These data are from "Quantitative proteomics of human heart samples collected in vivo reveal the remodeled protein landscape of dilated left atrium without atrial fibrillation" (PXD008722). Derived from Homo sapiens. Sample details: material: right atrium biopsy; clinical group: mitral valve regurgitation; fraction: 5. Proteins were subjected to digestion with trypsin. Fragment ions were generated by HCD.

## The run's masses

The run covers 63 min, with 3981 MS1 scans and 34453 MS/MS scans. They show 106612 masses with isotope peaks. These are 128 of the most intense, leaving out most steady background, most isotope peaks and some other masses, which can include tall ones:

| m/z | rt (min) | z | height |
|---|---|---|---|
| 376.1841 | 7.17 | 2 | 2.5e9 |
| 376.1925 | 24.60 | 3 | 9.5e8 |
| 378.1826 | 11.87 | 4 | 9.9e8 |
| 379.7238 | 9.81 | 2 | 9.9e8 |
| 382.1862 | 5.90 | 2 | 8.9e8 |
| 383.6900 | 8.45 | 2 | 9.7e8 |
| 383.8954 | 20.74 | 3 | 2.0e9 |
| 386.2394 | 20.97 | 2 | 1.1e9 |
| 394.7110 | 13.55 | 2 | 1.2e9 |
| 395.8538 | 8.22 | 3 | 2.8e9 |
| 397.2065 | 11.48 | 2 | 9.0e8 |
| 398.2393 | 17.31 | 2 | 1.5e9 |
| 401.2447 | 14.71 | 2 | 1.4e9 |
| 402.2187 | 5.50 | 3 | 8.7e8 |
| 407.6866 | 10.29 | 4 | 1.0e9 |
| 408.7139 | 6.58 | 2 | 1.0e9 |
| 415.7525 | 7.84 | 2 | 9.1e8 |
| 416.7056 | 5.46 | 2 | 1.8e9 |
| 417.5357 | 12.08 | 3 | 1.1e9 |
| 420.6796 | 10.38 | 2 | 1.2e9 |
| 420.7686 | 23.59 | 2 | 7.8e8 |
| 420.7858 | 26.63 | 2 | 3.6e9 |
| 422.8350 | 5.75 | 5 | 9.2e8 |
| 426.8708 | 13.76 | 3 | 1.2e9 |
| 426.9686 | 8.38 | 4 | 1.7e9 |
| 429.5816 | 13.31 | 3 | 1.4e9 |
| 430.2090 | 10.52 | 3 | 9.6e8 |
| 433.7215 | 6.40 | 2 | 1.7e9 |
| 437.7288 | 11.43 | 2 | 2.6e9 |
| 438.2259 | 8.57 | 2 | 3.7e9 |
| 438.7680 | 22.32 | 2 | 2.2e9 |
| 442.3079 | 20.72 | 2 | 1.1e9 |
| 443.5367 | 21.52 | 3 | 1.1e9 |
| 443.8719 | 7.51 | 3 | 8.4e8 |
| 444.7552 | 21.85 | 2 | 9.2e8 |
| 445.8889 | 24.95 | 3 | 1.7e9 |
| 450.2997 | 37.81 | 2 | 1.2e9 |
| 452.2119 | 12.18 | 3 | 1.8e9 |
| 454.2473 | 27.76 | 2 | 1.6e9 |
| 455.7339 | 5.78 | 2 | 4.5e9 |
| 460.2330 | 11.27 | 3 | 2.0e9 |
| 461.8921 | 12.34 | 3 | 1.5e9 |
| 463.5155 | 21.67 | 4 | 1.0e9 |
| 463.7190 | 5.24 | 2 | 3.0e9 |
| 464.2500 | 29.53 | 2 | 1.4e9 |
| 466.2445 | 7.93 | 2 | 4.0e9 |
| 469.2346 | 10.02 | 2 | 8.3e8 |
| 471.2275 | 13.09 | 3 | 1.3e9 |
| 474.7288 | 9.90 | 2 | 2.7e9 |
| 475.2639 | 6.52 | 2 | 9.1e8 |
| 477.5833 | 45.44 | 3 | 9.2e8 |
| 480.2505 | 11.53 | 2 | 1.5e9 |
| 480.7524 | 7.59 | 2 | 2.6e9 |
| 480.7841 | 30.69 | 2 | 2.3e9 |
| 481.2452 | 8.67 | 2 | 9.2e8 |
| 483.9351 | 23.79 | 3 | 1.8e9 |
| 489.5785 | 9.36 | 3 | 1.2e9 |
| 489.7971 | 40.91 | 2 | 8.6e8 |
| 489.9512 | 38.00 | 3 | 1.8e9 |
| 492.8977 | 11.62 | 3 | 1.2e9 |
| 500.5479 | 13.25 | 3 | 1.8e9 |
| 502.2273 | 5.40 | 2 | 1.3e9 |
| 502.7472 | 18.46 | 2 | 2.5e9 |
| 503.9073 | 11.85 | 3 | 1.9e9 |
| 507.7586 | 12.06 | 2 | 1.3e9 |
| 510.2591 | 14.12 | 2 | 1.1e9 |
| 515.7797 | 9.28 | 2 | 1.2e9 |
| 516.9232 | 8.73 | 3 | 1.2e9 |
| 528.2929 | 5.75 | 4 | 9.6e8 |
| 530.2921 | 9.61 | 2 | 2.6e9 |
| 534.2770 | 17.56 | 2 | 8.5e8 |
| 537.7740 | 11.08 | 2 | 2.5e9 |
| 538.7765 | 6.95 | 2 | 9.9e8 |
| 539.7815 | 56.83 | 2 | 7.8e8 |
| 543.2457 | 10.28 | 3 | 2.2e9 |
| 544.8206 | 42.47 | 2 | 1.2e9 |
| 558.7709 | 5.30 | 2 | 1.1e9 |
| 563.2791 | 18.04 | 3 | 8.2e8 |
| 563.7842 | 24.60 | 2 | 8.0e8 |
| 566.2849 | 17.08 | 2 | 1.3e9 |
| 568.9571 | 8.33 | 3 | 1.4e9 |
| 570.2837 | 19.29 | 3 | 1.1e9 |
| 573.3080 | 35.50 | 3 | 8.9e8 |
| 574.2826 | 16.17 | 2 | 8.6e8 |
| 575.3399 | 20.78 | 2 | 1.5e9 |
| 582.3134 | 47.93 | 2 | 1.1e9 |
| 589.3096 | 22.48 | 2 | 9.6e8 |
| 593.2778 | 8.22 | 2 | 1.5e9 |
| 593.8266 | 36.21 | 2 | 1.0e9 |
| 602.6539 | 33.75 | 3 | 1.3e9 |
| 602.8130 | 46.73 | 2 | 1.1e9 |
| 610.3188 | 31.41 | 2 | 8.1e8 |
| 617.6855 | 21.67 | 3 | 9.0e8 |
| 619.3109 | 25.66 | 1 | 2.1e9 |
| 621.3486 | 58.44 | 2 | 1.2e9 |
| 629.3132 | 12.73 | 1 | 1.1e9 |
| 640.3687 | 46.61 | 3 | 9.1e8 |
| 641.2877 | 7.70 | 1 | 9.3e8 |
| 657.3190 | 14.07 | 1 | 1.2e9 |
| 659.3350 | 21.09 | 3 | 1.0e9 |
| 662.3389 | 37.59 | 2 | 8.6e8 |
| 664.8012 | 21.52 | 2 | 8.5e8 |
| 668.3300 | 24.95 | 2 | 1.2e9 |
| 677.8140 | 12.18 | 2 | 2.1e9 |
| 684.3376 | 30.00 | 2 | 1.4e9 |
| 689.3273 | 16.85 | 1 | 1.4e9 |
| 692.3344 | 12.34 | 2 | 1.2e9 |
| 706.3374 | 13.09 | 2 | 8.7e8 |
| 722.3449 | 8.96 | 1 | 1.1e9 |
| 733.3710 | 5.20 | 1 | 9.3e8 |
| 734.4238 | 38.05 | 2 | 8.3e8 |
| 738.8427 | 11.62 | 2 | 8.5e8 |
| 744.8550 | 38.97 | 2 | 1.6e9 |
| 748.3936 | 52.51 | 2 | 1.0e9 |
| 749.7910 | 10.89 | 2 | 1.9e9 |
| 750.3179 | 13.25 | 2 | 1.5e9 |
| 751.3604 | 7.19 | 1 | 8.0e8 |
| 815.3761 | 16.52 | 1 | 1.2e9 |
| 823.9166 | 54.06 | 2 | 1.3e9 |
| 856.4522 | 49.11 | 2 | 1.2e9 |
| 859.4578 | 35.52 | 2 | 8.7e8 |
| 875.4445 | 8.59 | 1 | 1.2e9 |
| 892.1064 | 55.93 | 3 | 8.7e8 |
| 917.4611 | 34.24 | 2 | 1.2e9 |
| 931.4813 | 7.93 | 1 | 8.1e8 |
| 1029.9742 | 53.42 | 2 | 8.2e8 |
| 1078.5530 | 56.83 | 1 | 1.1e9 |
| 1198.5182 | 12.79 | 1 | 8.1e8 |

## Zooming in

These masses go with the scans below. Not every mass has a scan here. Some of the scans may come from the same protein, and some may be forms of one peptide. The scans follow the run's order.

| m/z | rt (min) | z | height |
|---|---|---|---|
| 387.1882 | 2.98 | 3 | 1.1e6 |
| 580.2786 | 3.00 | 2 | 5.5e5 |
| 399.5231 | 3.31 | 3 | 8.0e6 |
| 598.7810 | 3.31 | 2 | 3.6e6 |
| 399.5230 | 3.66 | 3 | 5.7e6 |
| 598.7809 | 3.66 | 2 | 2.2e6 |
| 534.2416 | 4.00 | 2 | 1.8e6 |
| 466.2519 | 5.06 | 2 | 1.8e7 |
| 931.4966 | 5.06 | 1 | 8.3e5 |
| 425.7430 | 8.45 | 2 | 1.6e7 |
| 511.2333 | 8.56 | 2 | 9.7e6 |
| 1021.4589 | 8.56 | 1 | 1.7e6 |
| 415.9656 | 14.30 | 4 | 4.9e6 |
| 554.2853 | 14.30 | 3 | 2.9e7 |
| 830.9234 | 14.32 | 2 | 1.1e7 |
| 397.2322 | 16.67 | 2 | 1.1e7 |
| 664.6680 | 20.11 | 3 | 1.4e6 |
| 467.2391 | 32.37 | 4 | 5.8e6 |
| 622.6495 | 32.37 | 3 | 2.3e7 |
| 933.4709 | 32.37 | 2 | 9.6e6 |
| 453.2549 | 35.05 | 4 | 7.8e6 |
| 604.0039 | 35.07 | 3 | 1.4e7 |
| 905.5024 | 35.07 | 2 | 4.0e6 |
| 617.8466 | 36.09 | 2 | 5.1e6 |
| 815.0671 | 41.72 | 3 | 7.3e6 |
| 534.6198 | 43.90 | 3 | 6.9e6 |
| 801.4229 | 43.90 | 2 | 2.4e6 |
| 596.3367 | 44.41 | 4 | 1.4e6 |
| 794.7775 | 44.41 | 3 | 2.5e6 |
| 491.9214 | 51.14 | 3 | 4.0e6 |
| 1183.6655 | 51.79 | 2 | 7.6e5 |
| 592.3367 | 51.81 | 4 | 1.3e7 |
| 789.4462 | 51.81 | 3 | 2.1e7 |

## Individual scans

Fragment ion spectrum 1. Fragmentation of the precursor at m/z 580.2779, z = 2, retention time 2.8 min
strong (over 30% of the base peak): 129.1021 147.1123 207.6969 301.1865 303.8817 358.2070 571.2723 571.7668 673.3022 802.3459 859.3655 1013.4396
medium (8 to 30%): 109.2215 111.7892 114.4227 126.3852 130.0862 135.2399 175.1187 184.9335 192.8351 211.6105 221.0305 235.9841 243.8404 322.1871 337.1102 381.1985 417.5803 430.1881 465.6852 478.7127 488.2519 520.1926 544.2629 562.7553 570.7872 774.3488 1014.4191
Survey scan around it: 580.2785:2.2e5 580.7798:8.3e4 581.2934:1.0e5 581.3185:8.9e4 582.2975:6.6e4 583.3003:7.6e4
What it could be:
1. RSHYEEGPGK (0.99)
From: Cytochrome c oxidase subunit 7C, mitochondrial (COX7C, P15954)
What each peak is:
- y1, 147.1123
- y3, 301.1865
- y4, 358.2070
- b3, 381.1985
- b4, 544.2629
- b5, 673.3022
- b6, 802.3459
- b7, 859.3655
- b7++, 430.1881
- b8++, 478.7127
- b9, 1013.4396
- y1-H2O, 129.1021
- y1-NH3, 130.0862
- a6, 774.3488
- p-H2O++, 571.2723
- p-NH3++, 571.7668

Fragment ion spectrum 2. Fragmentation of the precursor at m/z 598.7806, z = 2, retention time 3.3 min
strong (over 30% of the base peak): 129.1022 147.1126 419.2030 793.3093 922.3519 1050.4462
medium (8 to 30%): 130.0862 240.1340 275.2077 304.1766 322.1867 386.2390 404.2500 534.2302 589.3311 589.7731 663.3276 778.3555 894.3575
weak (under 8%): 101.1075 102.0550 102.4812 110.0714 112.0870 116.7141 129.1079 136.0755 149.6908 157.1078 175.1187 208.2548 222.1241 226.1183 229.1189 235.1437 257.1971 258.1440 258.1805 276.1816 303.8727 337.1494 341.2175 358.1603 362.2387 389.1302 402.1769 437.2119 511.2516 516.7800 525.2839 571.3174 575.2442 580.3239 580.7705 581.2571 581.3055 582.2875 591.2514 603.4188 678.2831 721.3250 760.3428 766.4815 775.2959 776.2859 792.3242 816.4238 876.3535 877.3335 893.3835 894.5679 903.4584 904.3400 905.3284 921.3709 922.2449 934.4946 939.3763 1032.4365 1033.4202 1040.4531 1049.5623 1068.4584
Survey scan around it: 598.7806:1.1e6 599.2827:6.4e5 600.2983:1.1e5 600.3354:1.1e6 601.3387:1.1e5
What it could be:
1. RFN[+0.9840]DGSDEKK (0.99)
From: ATP synthase F(1) complex subunit alpha, mitochondrial (ATP5F1A, P25705)
What each peak is:
- y1, 147.1126
- y2, 275.2077
- y3, 404.2500
- y6, 663.3276
- y7, 778.3555
- y8, 893.3835
- y9, 1040.4531
- b2, 304.1766
- b3, 419.2030
- b4, 534.2302
- b5, 591.2514
- b6, 678.2831
- b7, 793.3093
- b8, 922.3519
- b9, 1050.4462
- y1-H2O, 129.1022
- y1-NH3, 130.0862
- y2-H2O, 257.1971
- y2-NH3, 258.1805
- y3-H2O, 386.2390
- y7-H2O, 760.3428
- y8-NH3, 876.3535
- b3-NH3, 402.1769
- b7-H2O, 775.2959
- b7-NH3, 776.2859
- b8-H2O, 904.3400
- b8-NH3, 905.3284
- b9-H2O, 1032.4365
- b9-NH3, 1033.4202
- a2, 276.1816
- a8, 894.3575
- p-H2O++, 589.7731
- internal EK-H2O, 240.1340
- internal EK, 258.1440
- internal GSDE, 389.1302
- Imm-K, 101.1075
- Imm-E, 102.0550
- Imm-R-NH3, 112.0870

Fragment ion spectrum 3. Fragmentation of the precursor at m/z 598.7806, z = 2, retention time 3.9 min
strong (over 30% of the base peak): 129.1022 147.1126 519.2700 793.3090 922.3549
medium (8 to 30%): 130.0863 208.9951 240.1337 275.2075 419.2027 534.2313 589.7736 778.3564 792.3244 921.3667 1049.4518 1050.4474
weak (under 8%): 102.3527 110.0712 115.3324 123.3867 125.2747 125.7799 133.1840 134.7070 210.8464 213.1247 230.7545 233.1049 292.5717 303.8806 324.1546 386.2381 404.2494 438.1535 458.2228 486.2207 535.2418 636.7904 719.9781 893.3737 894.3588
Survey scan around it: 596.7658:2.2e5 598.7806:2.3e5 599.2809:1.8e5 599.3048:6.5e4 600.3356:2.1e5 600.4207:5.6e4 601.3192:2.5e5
Same precursor as scan 2. Shared peaks include scan 2's b4, b7, b8, b9, y1, y2, y3 and y7.
What it could be:
1. RFN[+0.9840]DGSDEKK (0.99)
From: ATP synthase F(1) complex subunit alpha, mitochondrial (ATP5F1A, P25705)
What each peak is:
- y1, 147.1126
- y2, 275.2075
- y3, 404.2494
- y7, 778.3564
- b3, 419.2027
- b4, 534.2313
- b7, 793.3090
- b8, 922.3549
- b9, 1050.4474
- y1-H2O, 129.1022
- y1-NH3, 130.0863
- y3-H2O, 386.2381
- a8, 894.3588
- p-H2O++, 589.7736

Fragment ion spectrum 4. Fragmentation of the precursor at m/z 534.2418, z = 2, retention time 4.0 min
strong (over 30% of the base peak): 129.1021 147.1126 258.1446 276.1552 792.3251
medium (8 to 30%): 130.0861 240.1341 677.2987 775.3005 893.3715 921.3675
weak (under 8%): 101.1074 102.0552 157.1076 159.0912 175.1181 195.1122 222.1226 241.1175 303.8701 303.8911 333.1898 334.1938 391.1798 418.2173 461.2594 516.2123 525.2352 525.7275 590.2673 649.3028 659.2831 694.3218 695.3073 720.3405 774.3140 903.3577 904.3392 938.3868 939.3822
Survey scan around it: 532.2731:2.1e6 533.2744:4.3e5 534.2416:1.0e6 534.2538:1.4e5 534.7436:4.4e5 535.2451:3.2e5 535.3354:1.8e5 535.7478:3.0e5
What it could be:
1. RFNDGSDEK (0.99)
From: ATP synthase F(1) complex subunit alpha, mitochondrial (ATP5F1A, P25705)
What each peak is:
- y1, 147.1126
- y2, 276.1552
- y3, 391.1798
- b3, 418.2173
- b5, 590.2673
- b6, 677.2987
- b7, 792.3251
- b8, 921.3675
- y1-H2O, 129.1021
- y1-NH3, 130.0861
- y2-H2O, 258.1446
- b6-H2O, 659.2831
- b7-H2O, 774.3140
- b7-NH3, 775.3005
- b8-H2O, 903.3577
- b8-NH3, 904.3392
- a6, 649.3028
- a8, 893.3715
- p-H2O++, 525.2352
- p-NH3++, 525.7275
- Imm-K, 101.1074
- Imm-E, 102.0552

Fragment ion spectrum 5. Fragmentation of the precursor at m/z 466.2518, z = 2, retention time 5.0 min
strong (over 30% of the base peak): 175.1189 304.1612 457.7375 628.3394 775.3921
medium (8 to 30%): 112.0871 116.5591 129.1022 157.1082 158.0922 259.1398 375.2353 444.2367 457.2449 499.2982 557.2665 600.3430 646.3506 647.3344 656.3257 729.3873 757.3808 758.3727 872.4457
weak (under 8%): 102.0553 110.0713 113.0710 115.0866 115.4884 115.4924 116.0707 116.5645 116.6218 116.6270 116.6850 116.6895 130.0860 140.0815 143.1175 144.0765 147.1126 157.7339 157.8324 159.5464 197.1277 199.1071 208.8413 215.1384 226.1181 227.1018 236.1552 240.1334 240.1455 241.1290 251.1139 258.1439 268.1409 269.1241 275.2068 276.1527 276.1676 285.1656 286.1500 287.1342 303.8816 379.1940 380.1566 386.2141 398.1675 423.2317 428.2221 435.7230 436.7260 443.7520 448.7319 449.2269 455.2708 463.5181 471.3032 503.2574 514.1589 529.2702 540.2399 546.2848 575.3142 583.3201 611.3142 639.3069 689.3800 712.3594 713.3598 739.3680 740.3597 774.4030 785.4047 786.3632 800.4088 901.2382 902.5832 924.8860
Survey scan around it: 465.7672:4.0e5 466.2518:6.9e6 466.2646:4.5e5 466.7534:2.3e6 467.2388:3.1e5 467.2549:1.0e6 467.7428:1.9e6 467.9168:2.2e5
What it could be:
1. REAAEVTR (0.99)
From: Cytoplasmic dynein 1 heavy chain 1 (DYNC1H1, Q14204)
What each peak is:
- y1, 175.1189
- y2, 276.1676
- y3, 375.2353
- y5, 575.3142
- y6, 646.3506
- y7, 775.3921
- b2, 286.1500
- b4, 428.2221
- b5, 557.2665
- b7, 757.3808
- b7++, 379.1940
- y1-H2O, 157.1082
- y1-NH3, 158.0922
- y2-NH3, 259.1398
- y6-H2O, 628.3394
- y7-NH3, 758.3727
- b2-H2O, 268.1409
- b2-NH3, 269.1241
- b5-NH3, 540.2399
- b6-NH3, 639.3069
- b7-H2O, 739.3680
- b7-NH3, 740.3597
- a5, 529.2702
- a7, 729.3873
- p-H2O++, 457.2449
- p-NH3++, 457.7375
- Imm-E, 102.0553
- Imm-R-NH3, 112.0871

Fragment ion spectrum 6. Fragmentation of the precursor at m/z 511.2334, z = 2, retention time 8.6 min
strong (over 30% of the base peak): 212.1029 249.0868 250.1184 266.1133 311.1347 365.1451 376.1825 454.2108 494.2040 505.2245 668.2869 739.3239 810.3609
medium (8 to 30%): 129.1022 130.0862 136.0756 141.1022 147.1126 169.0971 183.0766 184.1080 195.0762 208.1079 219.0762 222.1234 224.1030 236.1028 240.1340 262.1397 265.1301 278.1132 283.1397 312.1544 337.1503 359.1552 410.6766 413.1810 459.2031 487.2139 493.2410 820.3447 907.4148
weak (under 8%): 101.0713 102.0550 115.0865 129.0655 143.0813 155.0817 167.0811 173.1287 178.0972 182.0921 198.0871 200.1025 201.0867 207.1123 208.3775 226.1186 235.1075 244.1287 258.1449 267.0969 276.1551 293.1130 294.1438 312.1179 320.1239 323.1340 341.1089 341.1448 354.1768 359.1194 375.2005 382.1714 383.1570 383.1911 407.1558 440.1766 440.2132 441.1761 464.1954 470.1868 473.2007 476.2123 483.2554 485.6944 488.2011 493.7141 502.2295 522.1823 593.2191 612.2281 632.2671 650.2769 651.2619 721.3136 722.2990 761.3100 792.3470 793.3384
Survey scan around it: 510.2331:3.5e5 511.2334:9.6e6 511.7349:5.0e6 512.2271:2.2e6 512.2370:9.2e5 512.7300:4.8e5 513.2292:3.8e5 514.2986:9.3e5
What it could be:
1. NPAAYENDK (0.99)
From: Cytochrome b-c1 complex subunit 8 (UQCRQ, O14949)
What each peak is:
- y1, 147.1126
- y2, 262.1397
- y3, 376.1825
- y4, 505.2245
- y5, 668.2869
- y6, 739.3239
- y7, 810.3609
- y8, 907.4148
- y8++, 454.2108
- b2, 212.1029
- b3, 283.1397
- b4, 354.1768
- y1-H2O, 129.1022
- y1-NH3, 130.0862
- y2-H2O, 244.1287
- y3-NH3, 359.1552
- y4-H2O, 487.2139
- y4-NH3, 488.2011
- y5-H2O, 650.2769
- y5-NH3, 651.2619
- y6-H2O, 721.3136
- y6-NH3, 722.2990
- y7-H2O, 792.3470
- y7-NH3, 793.3384
- b2-NH3, 195.0762
- b3-H2O, 265.1301
- b3-NH3, 266.1133
- b4-NH3, 337.1503
- a2, 184.1080
- p-H2O++, 502.2295
- internal AA-CO, 115.0865
- internal PA-CO, 141.1022
- internal AA, 143.0813
- internal PA, 169.0971
- internal AY-CO, 207.1123
- internal AY, 235.1075
- internal PAA, 240.1340
- internal YE, 293.1130
- internal END-H2O, 341.1089
- internal END, 359.1194
- internal YEN, 407.1558
- internal YEND, 522.1823
- Imm-E, 102.0550
- Imm-Y, 136.0756

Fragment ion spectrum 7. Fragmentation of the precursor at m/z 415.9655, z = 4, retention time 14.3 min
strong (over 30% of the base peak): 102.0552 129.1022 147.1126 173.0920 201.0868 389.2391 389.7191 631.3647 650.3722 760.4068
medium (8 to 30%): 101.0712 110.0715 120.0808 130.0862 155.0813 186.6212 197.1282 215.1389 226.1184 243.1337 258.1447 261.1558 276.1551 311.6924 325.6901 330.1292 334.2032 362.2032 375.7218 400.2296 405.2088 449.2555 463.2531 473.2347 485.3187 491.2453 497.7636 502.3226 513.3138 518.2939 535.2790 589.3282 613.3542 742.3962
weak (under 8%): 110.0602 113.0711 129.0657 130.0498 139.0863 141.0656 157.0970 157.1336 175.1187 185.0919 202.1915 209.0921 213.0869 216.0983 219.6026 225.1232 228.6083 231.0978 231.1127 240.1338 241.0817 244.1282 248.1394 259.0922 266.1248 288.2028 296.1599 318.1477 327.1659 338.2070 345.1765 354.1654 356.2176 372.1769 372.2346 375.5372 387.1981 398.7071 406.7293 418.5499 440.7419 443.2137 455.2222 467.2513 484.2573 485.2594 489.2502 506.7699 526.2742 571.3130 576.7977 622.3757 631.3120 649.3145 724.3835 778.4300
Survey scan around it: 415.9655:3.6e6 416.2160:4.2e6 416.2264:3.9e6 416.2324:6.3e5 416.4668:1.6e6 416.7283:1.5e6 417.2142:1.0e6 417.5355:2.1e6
What it could be:
1. SRGVLHQFSGTETNK (0.99)
From: Adenylate kinase 4, mitochondrial (AK4, P27144)
What each peak is:
- y1, 147.1126
- y2, 261.1558
- y3, 362.2032
- y4, 491.2453
- y6, 649.3145
- y11++, 631.3120
- y13+++, 473.2347
- b4, 400.2296
- b5, 513.3138
- b6, 650.3722
- b6++, 325.6901
- b7, 778.4300
- b7++, 389.7191
- b8++, 463.2531
- b9++, 506.7699
- b10++, 535.2790
- y1-H2O, 129.1022
- y1-NH3, 130.0862
- y2-NH3, 244.1282
- y3-NH3, 345.1765
- y3-NH3++, 173.0920
- b9-H2O++, 497.7636
- b10-H2O++, 526.2742
- b11-H2O++, 576.7977
- a4, 372.2346
- a5, 485.3187
- a6, 622.3757
- Imm-Q, 101.0712
- Imm-E, 102.0552
- Imm-H, 110.0715
- Imm-F, 120.0808

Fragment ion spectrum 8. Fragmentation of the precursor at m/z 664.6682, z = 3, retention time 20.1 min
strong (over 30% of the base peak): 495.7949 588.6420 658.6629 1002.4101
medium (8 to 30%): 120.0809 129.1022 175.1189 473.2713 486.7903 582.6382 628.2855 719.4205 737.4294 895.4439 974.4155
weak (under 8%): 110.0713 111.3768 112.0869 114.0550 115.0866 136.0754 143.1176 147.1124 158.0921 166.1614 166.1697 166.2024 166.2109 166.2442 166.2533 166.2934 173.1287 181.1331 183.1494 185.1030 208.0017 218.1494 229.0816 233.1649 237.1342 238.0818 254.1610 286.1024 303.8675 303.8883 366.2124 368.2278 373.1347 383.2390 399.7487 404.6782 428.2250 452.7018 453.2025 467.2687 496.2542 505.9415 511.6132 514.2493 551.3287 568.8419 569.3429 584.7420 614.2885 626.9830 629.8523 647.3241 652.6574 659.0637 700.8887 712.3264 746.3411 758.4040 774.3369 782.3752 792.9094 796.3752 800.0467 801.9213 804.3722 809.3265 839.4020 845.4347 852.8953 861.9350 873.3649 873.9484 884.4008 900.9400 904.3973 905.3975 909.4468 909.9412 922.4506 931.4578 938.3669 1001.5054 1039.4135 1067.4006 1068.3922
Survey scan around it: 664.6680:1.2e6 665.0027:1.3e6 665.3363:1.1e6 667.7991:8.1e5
What it could be: unknown

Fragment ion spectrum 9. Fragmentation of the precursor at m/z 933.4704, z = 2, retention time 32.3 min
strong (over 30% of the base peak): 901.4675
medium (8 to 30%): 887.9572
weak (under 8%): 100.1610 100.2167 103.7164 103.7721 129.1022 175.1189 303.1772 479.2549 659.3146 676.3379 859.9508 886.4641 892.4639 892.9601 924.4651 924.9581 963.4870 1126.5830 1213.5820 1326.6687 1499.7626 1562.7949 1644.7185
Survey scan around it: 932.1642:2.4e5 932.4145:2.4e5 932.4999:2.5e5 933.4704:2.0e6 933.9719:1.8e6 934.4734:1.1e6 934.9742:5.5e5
What it could be:
1. M[+15.9949]RHVISYSLSPFEQR (0.99)
From: Cytochrome b-c1 complex subunit 8 (UQCRQ, O14949)
What each peak is:
- y1, 175.1189
- y2, 303.1772
- y5, 676.3379
- y8, 963.4870
- y10, 1213.5820
- y11, 1326.6687
- y13, 1562.7949
- y14++, 859.9508
- y5-NH3, 659.3146
- b13-CH4SO, 1499.7626
- p-CH4SO++, 901.4675
- p-H2O++, 924.4651
- p-NH3++, 924.9581

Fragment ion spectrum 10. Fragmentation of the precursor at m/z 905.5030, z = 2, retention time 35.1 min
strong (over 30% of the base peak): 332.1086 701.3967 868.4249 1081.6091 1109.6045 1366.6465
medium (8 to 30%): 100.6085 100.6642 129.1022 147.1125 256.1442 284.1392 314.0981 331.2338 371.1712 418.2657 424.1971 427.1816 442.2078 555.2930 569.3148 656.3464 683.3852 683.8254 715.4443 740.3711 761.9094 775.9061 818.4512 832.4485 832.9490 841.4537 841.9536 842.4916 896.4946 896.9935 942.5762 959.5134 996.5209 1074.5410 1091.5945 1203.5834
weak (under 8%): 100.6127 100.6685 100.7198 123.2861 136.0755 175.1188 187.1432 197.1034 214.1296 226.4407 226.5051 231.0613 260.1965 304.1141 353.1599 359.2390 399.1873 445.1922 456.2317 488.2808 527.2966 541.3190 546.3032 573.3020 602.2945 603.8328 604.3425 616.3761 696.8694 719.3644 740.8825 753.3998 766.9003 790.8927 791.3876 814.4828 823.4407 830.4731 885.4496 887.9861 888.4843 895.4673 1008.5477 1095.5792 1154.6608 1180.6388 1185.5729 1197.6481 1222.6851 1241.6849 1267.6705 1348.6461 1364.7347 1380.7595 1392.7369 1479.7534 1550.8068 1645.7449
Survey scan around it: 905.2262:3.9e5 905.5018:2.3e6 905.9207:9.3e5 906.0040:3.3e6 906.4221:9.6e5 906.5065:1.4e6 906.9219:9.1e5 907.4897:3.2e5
What it could be:
1. GRQNISPDKIPWSALK (0.99)
From: Cytoplasmic dynein 1 heavy chain 1 (DYNC1H1, Q14204)
What each peak is:
- y1, 147.1125
- y2, 260.1965
- y3, 331.2338
- y4, 418.2657
- y5, 604.3425
- y6, 701.3967
- y7, 814.4828
- y8, 942.5762
- y10, 1154.6608
- y11, 1241.6849
- b2, 214.1296
- b4, 456.2317
- b5, 569.3148
- b6, 656.3464
- b7, 753.3998
- b8, 868.4249
- b9, 996.5209
- b10, 1109.6045
- b11++, 603.8328
- b12, 1392.7369
- b12++, 696.8694
- b14, 1550.8068
- b14++, 775.9061
- b15++, 832.4485
- y1-H2O, 129.1022
- y6-H2O, 683.3852
- b2-NH3, 197.1034
- b10-H2O, 1091.5945
- b10-H2O++, 546.3032
- b14-H2O++, 766.9003
- b15-H2O++, 823.4407
- a5, 541.3190
- a10, 1081.6091
- a12, 1364.7347
- p-H2O++, 896.4946
- p-NH3++, 896.9935
- internal PW-CO, 256.1442
- internal PW, 284.1392
- internal PWS-H2O, 353.1599
- internal PWS, 371.1712
- internal PWSA, 442.2078
- internal PWSAL, 555.2930
- b15++ iso1, 832.9490

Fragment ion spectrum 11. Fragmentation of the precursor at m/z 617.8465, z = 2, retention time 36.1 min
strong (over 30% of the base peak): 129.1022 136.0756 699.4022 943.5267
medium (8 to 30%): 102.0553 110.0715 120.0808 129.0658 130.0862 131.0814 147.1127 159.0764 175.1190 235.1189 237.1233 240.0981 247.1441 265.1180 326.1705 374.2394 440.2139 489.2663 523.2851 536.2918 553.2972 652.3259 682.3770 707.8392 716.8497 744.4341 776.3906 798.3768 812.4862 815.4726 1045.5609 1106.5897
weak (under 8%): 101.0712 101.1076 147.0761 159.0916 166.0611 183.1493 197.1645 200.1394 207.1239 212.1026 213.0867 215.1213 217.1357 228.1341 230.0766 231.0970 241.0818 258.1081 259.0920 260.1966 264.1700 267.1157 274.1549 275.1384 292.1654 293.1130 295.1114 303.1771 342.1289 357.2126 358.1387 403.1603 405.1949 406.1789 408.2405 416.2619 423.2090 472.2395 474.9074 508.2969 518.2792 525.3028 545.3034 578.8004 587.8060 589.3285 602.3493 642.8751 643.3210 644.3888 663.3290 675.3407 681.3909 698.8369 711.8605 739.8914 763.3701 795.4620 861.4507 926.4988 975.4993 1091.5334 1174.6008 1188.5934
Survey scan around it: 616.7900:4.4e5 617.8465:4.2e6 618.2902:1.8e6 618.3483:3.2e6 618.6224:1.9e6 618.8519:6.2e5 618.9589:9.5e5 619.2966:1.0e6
What it could be:
1. KYMLPLDNLK (0.99)
From: Dynamin-2 (DNM2, P50570) (or a close relative)
What each peak is:
- y1, 147.1127
- y2, 260.1966
- y3, 374.2394
- y4, 489.2663
- y5, 602.3493
- y6, 699.4022
- y7, 812.4862
- y8, 943.5267
- y9, 1106.5897
- b2, 292.1654
- b3, 423.2090
- b4, 536.2918
- b7, 861.4507
- b8, 975.4993
- y1-H2O, 129.1022
- y1-NH3, 130.0862
- y3-NH3, 357.2126
- y4-NH3, 472.2395
- y6-H2O, 681.3909
- y6-NH3, 682.3770
- y7-NH3, 795.4620
- y8-NH3, 926.4988
- b2-H2O, 274.1549
- b2-NH3, 275.1384
- b3-H2O, 405.1949
- b3-NH3, 406.1789
- b4-H2O, 518.2792
- a1, 101.1076
- a2, 264.1700
- a4, 508.2969
- internal PLD, 326.1705
- internal PLDN, 440.2139
- internal PLDNL, 553.2972
- Imm-Y, 136.0756
Apparently also in the isolation window: EQYEEETEAKAELQR (3+, m/z 618.29): y1 175.1190, b2 258.1081, y2 303.1771, y3 416.2619, y4 545.3034, y6 744.4341, y7 815.4726, y9 1045.5609, y10 1174.6008

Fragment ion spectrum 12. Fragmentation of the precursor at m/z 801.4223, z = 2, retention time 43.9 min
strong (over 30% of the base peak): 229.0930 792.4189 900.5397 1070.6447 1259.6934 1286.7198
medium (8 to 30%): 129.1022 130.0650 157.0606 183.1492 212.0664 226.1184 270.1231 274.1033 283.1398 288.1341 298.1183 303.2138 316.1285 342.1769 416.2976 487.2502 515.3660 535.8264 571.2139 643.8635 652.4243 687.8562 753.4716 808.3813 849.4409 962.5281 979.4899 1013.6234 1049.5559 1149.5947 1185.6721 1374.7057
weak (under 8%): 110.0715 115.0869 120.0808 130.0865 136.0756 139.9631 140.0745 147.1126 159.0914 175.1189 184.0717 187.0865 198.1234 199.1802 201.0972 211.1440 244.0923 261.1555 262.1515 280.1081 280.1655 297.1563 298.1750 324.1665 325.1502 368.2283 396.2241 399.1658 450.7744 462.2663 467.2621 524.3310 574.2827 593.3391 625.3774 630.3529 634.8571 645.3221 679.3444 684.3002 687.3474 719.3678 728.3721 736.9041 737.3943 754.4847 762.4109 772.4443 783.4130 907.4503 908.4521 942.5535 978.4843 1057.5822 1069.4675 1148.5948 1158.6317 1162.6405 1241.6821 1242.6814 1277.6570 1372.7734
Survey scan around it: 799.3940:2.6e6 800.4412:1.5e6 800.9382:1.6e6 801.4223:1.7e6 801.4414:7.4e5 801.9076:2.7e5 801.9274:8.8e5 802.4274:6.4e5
What it could be:
1. EWTDGLFTHVLRK (0.99)
From: Cytoplasmic dynein 1 heavy chain 1 (DYNC1H1, Q14204)
What each peak is:
- y1, 147.1126
- y2, 303.2138
- y3, 416.2976
- y4, 515.3660
- y5, 652.4243
- y6, 753.4716
- y7, 900.5397
- y7++, 450.7744
- y8, 1013.6234
- y9, 1070.6447
- y9++, 535.8264
- y10, 1185.6721
- y10++, 593.3391
- y11, 1286.7198
- y11++, 643.8635
- y12++, 736.9041
- b2, 316.1285
- b12++, 728.3721
- y1-H2O, 129.1022
- y1-NH3, 130.0865
- y11-H2O++, 634.8571
- b2-H2O, 298.1183
- b3-H2O, 399.1658
- b5-H2O, 571.2139
- b6-H2O, 684.3002
- b9-H2O, 1069.4675
- b12-H2O++, 719.3678
- a2, 288.1341
- p-H2O++, 792.4189
- internal TDG, 274.1033
- Imm-H, 110.0715
- Imm-F, 120.0808
- Imm-W, 159.0914
Apparently also in the isolation window: NNLPISISSNVSISR (2+, m/z 800.94): y1 175.1189, b2 229.0930, y2 262.1515, b3 342.1769, y4 462.2663, y7 762.4109, y8 849.4409, y9 962.5281, y10 1049.5559, y11 1162.6405, y12 1259.6934, y13 1372.7734

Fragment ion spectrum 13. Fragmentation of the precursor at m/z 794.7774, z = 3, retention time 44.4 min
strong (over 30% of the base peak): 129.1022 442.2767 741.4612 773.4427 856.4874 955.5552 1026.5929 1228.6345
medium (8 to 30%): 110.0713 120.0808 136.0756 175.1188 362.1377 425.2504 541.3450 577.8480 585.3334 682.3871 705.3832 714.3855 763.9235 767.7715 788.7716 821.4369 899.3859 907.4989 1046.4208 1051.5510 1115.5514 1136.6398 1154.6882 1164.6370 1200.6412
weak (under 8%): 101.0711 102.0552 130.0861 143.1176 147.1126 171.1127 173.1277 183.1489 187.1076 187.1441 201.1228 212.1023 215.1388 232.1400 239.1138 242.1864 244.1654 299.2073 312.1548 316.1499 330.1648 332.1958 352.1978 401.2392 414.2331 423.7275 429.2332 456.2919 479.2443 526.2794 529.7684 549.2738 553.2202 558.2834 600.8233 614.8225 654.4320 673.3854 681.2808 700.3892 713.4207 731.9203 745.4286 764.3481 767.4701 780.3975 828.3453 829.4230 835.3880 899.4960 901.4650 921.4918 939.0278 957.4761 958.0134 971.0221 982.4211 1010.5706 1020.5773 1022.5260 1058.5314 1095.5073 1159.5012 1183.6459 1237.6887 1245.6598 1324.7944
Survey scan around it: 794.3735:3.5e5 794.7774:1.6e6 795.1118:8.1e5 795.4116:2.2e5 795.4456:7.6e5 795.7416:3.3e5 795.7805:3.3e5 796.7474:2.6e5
What it could be:
1. ISVREPM[+15.9949]QTGIKAVDSLVPIGR (0.99)
From: ATP synthase F(1) complex subunit alpha, mitochondrial (ATP5F1A, P25705)
What each peak is:
- y1, 175.1188
- y2, 232.1400
- y4, 442.2767
- y5, 541.3450
- y6, 654.4320
- y7, 741.4612
- y8, 856.4874
- y9, 955.5552
- y10, 1026.5929
- y11, 1154.6882
- y11++, 577.8480
- y13, 1324.7944
- y14++, 713.4207
- y17++, 899.4960
- b2, 201.1228
- b4, 456.2919
- b5, 585.3334
- b6, 682.3871
- b7, 829.4230
- b8, 957.4761
- b8++, 479.2443
- b9, 1058.5314
- b9++, 529.7684
- b10, 1115.5514
- b10++, 558.2834
- b11, 1228.6345
- b11++, 614.8225
- b13++, 714.3855
- b14++, 763.9235
- b15++, 821.4369
- b17++, 921.4918
- b18++, 971.0221
- y4-NH3, 425.2504
- b10-CH4SO, 1051.5510
- b10-H2O++, 549.2738
- b11-CH4SO, 1164.6370
- b13-H2O++, 705.3832
- a2, 173.1277
- a11, 1200.6412
- p-CH4SO+++, 773.4427
- p-H2O+++, 788.7716
- internal GI-CO, 143.1176
- internal GI, 171.1127
- internal SV, 187.1076
- internal IK, 242.1864
- internal GIK, 299.2073
- internal DSL, 316.1499
- internal KAVD, 414.2331
- Imm-Q, 101.0711
- Imm-E, 102.0552

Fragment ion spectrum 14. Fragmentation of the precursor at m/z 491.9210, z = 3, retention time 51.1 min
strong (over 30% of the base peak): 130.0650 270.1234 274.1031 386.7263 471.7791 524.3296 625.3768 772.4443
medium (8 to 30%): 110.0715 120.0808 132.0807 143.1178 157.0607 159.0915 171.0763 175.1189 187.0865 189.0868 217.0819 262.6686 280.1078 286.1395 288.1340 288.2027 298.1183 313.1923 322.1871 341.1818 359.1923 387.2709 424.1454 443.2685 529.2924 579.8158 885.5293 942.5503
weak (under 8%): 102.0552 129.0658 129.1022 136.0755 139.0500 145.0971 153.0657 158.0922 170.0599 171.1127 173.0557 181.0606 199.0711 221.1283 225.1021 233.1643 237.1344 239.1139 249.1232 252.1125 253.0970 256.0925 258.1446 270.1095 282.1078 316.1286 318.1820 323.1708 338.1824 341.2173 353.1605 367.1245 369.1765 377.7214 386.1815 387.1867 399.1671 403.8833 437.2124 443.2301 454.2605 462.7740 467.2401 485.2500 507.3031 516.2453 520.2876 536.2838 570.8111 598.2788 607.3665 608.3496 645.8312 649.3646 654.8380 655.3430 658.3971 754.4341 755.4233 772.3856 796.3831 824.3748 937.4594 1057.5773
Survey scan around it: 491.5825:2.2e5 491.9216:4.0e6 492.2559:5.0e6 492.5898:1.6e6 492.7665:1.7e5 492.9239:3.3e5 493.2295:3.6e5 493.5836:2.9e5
Compared with scan 12, this peptide measures about 128.09 Da lighter. Recurring here: scan 12's b2. Moved by the same mass: scan 12's y2 to 175.1189 (y1 here), y3 to 288.2027 (y2 here), y4 to 387.2709 (y3 here), y5 to 524.3296 (y4 here), y6 to 625.3768 (y5 here).
What it could be:
1. EWTDGLFTHVLR (0.99)
From: Cytoplasmic dynein 1 heavy chain 1 (DYNC1H1, Q14204)
What each peak is:
- y1, 175.1189
- y2, 288.2027
- y3, 387.2709
- y4, 524.3296
- y4++, 262.6686
- y5, 625.3768
- y5++, 313.1923
- y6, 772.4443
- y6++, 386.7263
- y7, 885.5293
- y7++, 443.2685
- y8, 942.5503
- y8++, 471.7791
- y9, 1057.5773
- y9++, 529.2924
- y10++, 579.8158
- b2, 316.1286
- y1-NH3, 158.0922
- y4-NH3, 507.3031
- y5-H2O, 607.3665
- y5-NH3, 608.3496
- y6-H2O, 754.4341
- y6-NH3, 755.4233
- y6-H2O++, 377.7214
- y8-H2O++, 462.7740
- y9-H2O++, 520.2876
- y10-H2O++, 570.8111
- b2-H2O, 298.1183
- b3-H2O, 399.1671
- a1, 102.0552
- a2, 288.1340
- internal GL-CO, 143.1178
- internal GL, 171.1127
- internal DG, 173.0557
- internal TD-CO, 189.0868
- internal TD-H2O, 199.0711
- internal TD, 217.0819
- internal FT-CO, 221.1283
- internal HV, 237.1344
- internal TH, 239.1139
- internal FT, 249.1232
- internal TDG-H2O, 256.0925
- internal TDG, 274.1031
- internal DGL, 286.1395
- internal GLF, 318.1820
- internal THV, 338.1824
- internal FTH, 386.1815
- internal TDGL, 387.1867
- internal FTHV, 485.2500
- Imm-H, 110.0715
- Imm-F, 120.0808
- Imm-W, 159.0915

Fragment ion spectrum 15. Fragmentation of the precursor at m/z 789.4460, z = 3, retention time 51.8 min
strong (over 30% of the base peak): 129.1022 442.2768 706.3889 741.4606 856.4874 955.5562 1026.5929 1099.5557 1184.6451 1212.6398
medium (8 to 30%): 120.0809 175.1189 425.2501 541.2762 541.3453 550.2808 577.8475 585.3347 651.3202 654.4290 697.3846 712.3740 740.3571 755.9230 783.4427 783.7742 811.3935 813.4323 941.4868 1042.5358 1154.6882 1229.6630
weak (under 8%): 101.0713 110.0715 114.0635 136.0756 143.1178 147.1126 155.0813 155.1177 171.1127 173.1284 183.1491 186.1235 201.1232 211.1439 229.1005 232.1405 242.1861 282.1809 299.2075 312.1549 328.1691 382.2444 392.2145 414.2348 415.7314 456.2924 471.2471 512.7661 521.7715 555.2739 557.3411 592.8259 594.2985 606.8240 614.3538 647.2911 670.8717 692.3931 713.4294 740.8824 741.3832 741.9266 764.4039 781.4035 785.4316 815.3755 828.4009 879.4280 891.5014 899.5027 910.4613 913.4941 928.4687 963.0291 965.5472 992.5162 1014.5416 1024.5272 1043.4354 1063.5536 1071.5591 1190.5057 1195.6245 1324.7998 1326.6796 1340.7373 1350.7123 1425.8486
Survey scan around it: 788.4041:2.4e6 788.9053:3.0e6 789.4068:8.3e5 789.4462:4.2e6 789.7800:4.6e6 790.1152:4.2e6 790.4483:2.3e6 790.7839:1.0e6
Against scan 13, the neutral mass is about 15.99 Da lighter. The peaks in common include scan 13's y7, y8, y9, y10, y11, y11++, y13 and y14++. Moved by the same mass, divided by the ion's charge: that scan's b7 to 813.4323, b8 to 941.4868, b8++ to 471.2471, b9 to 1042.5358, b9++ to 521.7715.
What it could be:
1. ISVREPMQTGIKAVDSLVPIGR (0.99)
From: ATP synthase F(1) complex subunit alpha, mitochondrial (ATP5F1A, P25705)
What each peak is:
- y1, 175.1189
- y2, 232.1405
- y4, 442.2768
- y5, 541.3453
- y6, 654.4290
- y7, 741.4606
- y8, 856.4874
- y9, 955.5562
- y10, 1026.5929
- y11, 1154.6882
- y11++, 577.8475
- y13, 1324.7998
- y14, 1425.8486
- y14++, 713.4294
- y17++, 891.5014
- b2, 201.1232
- b4, 456.2924
- b5, 585.3347
- b7, 813.4323
- b8, 941.4868
- b8++, 471.2471
- b9, 1042.5358
- b9++, 521.7715
- b10, 1099.5557
- b10++, 550.2808
- b11, 1212.6398
- b11++, 606.8240
- b12, 1340.7373
- b12++, 670.8717
- b13++, 706.3889
- b14++, 755.9230
- b17++, 913.4941
- b18++, 963.0291
- y4-NH3, 425.2501
- b3-H2O, 282.1809
- b9-H2O, 1024.5272
- b9-H2O++, 512.7661
- b10-H2O++, 541.2762
- b13-H2O++, 697.3846
- a2, 173.1284
- a5, 557.3411
- a7, 785.4316
- a9, 1014.5416
- a10, 1071.5591
- a11, 1184.6451
- p-H2O+++, 783.4427
- p-NH3+++, 783.7742
- internal GI-CO, 143.1178
- internal GI, 171.1127
- internal PI-CO, 183.1491
- internal PI, 211.1439
- internal PM, 229.1005
- internal IK, 242.1861
- internal GIK, 299.2075
- internal KAVD, 414.2348
- Imm-Q, 101.0713
Apparently also in the isolation window: RTPDGTENGDFLALDLGGTNFR (3+, m/z 789.38): y5 594.2985, y6 651.3202, y7 764.4039, y8 879.4280, y9 992.5162, b10 1043.4354, y10 1063.5536, b11 1190.5057

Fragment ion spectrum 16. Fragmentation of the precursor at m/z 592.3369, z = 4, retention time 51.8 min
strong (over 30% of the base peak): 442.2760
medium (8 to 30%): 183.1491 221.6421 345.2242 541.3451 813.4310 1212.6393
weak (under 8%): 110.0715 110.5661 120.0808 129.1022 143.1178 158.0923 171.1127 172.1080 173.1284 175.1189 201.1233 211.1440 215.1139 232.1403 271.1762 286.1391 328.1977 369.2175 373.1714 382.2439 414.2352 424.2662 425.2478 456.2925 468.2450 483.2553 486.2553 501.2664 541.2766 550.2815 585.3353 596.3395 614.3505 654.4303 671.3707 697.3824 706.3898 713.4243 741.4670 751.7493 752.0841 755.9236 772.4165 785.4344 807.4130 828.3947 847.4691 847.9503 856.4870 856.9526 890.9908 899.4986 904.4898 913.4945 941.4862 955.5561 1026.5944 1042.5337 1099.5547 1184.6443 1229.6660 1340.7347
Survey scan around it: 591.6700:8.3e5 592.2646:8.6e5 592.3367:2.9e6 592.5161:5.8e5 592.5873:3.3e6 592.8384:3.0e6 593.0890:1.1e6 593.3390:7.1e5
Same neutral mass as scan 15, in a different charge state and at about the same time. Recurring here: scan 15's y4, y5, y6, y7, y8, y9, y10 and y14++.
What it could be:
1. ISVREPMQTGIKAVDSLVPIGR (0.99)
From: ATP synthase F(1) complex subunit alpha, mitochondrial (ATP5F1A, P25705)
What each peak is:
- y1, 175.1189
- y2, 232.1403
- y3, 345.2242
- y4, 442.2760
- y4++, 221.6421
- y5, 541.3451
- y5++, 271.1762
- y6, 654.4303
- y7, 741.4670
- y8, 856.4870
- y9, 955.5561
- y10, 1026.5944
- y14++, 713.4243
- y21+++, 751.7493
- b2, 201.1233
- b4, 456.2925
- b5, 585.3353
- b7, 813.4310
- b8, 941.4862
- b9, 1042.5337
- b10, 1099.5547
- b10++, 550.2815
- b11, 1212.6393
- b12, 1340.7347
- b13++, 706.3898
- b14++, 755.9236
- b16++, 856.9526
- b17++, 913.4945
- y1-NH3, 158.0923
- y2-NH3, 215.1139
- y3-NH3, 328.1977
- y4-H2O, 424.2662
- y4-NH3, 425.2478
- b10-H2O++, 541.2766
- b13-H2O++, 697.3824
- b16-H2O++, 847.9503
- b17-H2O++, 904.4898
- a2, 173.1284
- a7, 785.4344
- a11, 1184.6443
- internal GI-CO, 143.1178
- internal GI, 171.1127
- internal PI-CO, 183.1491
- internal PI, 211.1440
- internal AVD, 286.1391
- internal AVDS, 373.1714
- internal KAVD, 414.2352
- y21+++ iso1, 752.0841

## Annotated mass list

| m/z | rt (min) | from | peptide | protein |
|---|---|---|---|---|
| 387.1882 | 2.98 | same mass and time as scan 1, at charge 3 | RSHYEEGPGK | COX7C |
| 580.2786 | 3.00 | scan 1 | RSHYEEGPGK | COX7C |
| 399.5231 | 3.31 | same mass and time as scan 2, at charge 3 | RFN[+0.9840]DGSDEKK | ATP5F1A |
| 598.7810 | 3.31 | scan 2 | RFN[+0.9840]DGSDEKK | ATP5F1A |
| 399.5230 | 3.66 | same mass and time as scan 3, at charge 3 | RFN[+0.9840]DGSDEKK | ATP5F1A |
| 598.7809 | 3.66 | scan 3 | RFN[+0.9840]DGSDEKK | ATP5F1A |
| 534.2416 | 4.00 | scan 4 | RFNDGSDEK | ATP5F1A |
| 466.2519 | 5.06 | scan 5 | REAAEVTR | DYNC1H1 |
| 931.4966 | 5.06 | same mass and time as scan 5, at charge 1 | REAAEVTR | DYNC1H1 |
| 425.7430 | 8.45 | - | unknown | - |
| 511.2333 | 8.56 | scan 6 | NPAAYENDK | UQCRQ |
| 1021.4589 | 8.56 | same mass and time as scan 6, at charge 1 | NPAAYENDK | UQCRQ |
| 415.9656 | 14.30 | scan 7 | SRGVLHQFSGTETNK | AK4 |
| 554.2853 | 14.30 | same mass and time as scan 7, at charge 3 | SRGVLHQFSGTETNK | AK4 |
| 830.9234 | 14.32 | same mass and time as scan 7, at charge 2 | SRGVLHQFSGTETNK | AK4 |
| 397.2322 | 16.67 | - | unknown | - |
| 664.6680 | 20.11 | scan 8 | unknown | - |
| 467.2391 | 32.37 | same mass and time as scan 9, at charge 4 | M[+15.9949]RHVISYSLSPFEQR | UQCRQ |
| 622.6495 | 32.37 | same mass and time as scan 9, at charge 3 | M[+15.9949]RHVISYSLSPFEQR | UQCRQ |
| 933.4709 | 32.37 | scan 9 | M[+15.9949]RHVISYSLSPFEQR | UQCRQ |
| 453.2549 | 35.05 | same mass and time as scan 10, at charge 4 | GRQNISPDKIPWSALK | DYNC1H1 |
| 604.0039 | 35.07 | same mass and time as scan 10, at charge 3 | GRQNISPDKIPWSALK | DYNC1H1 |
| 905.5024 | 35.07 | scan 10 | GRQNISPDKIPWSALK | DYNC1H1 |
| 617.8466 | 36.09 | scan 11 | KYMLPLDNLK | DNM2 (or a close relative) |
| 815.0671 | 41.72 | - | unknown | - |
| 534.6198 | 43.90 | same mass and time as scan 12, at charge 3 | EWTDGLFTHVLRK | DYNC1H1 |
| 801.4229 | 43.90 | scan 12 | EWTDGLFTHVLRK | DYNC1H1 |
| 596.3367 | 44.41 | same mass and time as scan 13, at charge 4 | ISVREPM[+15.9949]QTGIKAVDSLVPIGR | ATP5F1A |
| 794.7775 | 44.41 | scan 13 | ISVREPM[+15.9949]QTGIKAVDSLVPIGR | ATP5F1A |
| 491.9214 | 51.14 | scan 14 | EWTDGLFTHVLR | DYNC1H1 |
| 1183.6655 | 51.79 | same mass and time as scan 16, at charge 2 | ISVREPMQTGIKAVDSLVPIGR | ATP5F1A |
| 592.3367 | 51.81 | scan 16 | ISVREPMQTGIKAVDSLVPIGR | ATP5F1A |
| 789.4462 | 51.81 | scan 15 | ISVREPMQTGIKAVDSLVPIGR | ATP5F1A |

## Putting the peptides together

- Scans 2, 3, 4, 13, 15 and 16: 3 peptides of ATP synthase F(1) complex subunit alpha, mitochondrial (ATP5F1A, P25705). These scans cover residues 183-204 and 231-240 of its 553 residues.
- Scans 5, 10, 12 and 14: 4 peptides of Cytoplasmic dynein 1 heavy chain 1 (DYNC1H1, Q14204). These scans cover residues 2274-2286, 3775-3782 and 4229-4244 of its 4646 residues.
- Scans 6 and 9: 2 peptides of Cytochrome b-c1 complex subunit 8 (UQCRQ, O14949). These scans cover residues 11-25 and 74-82 of its 82 residues.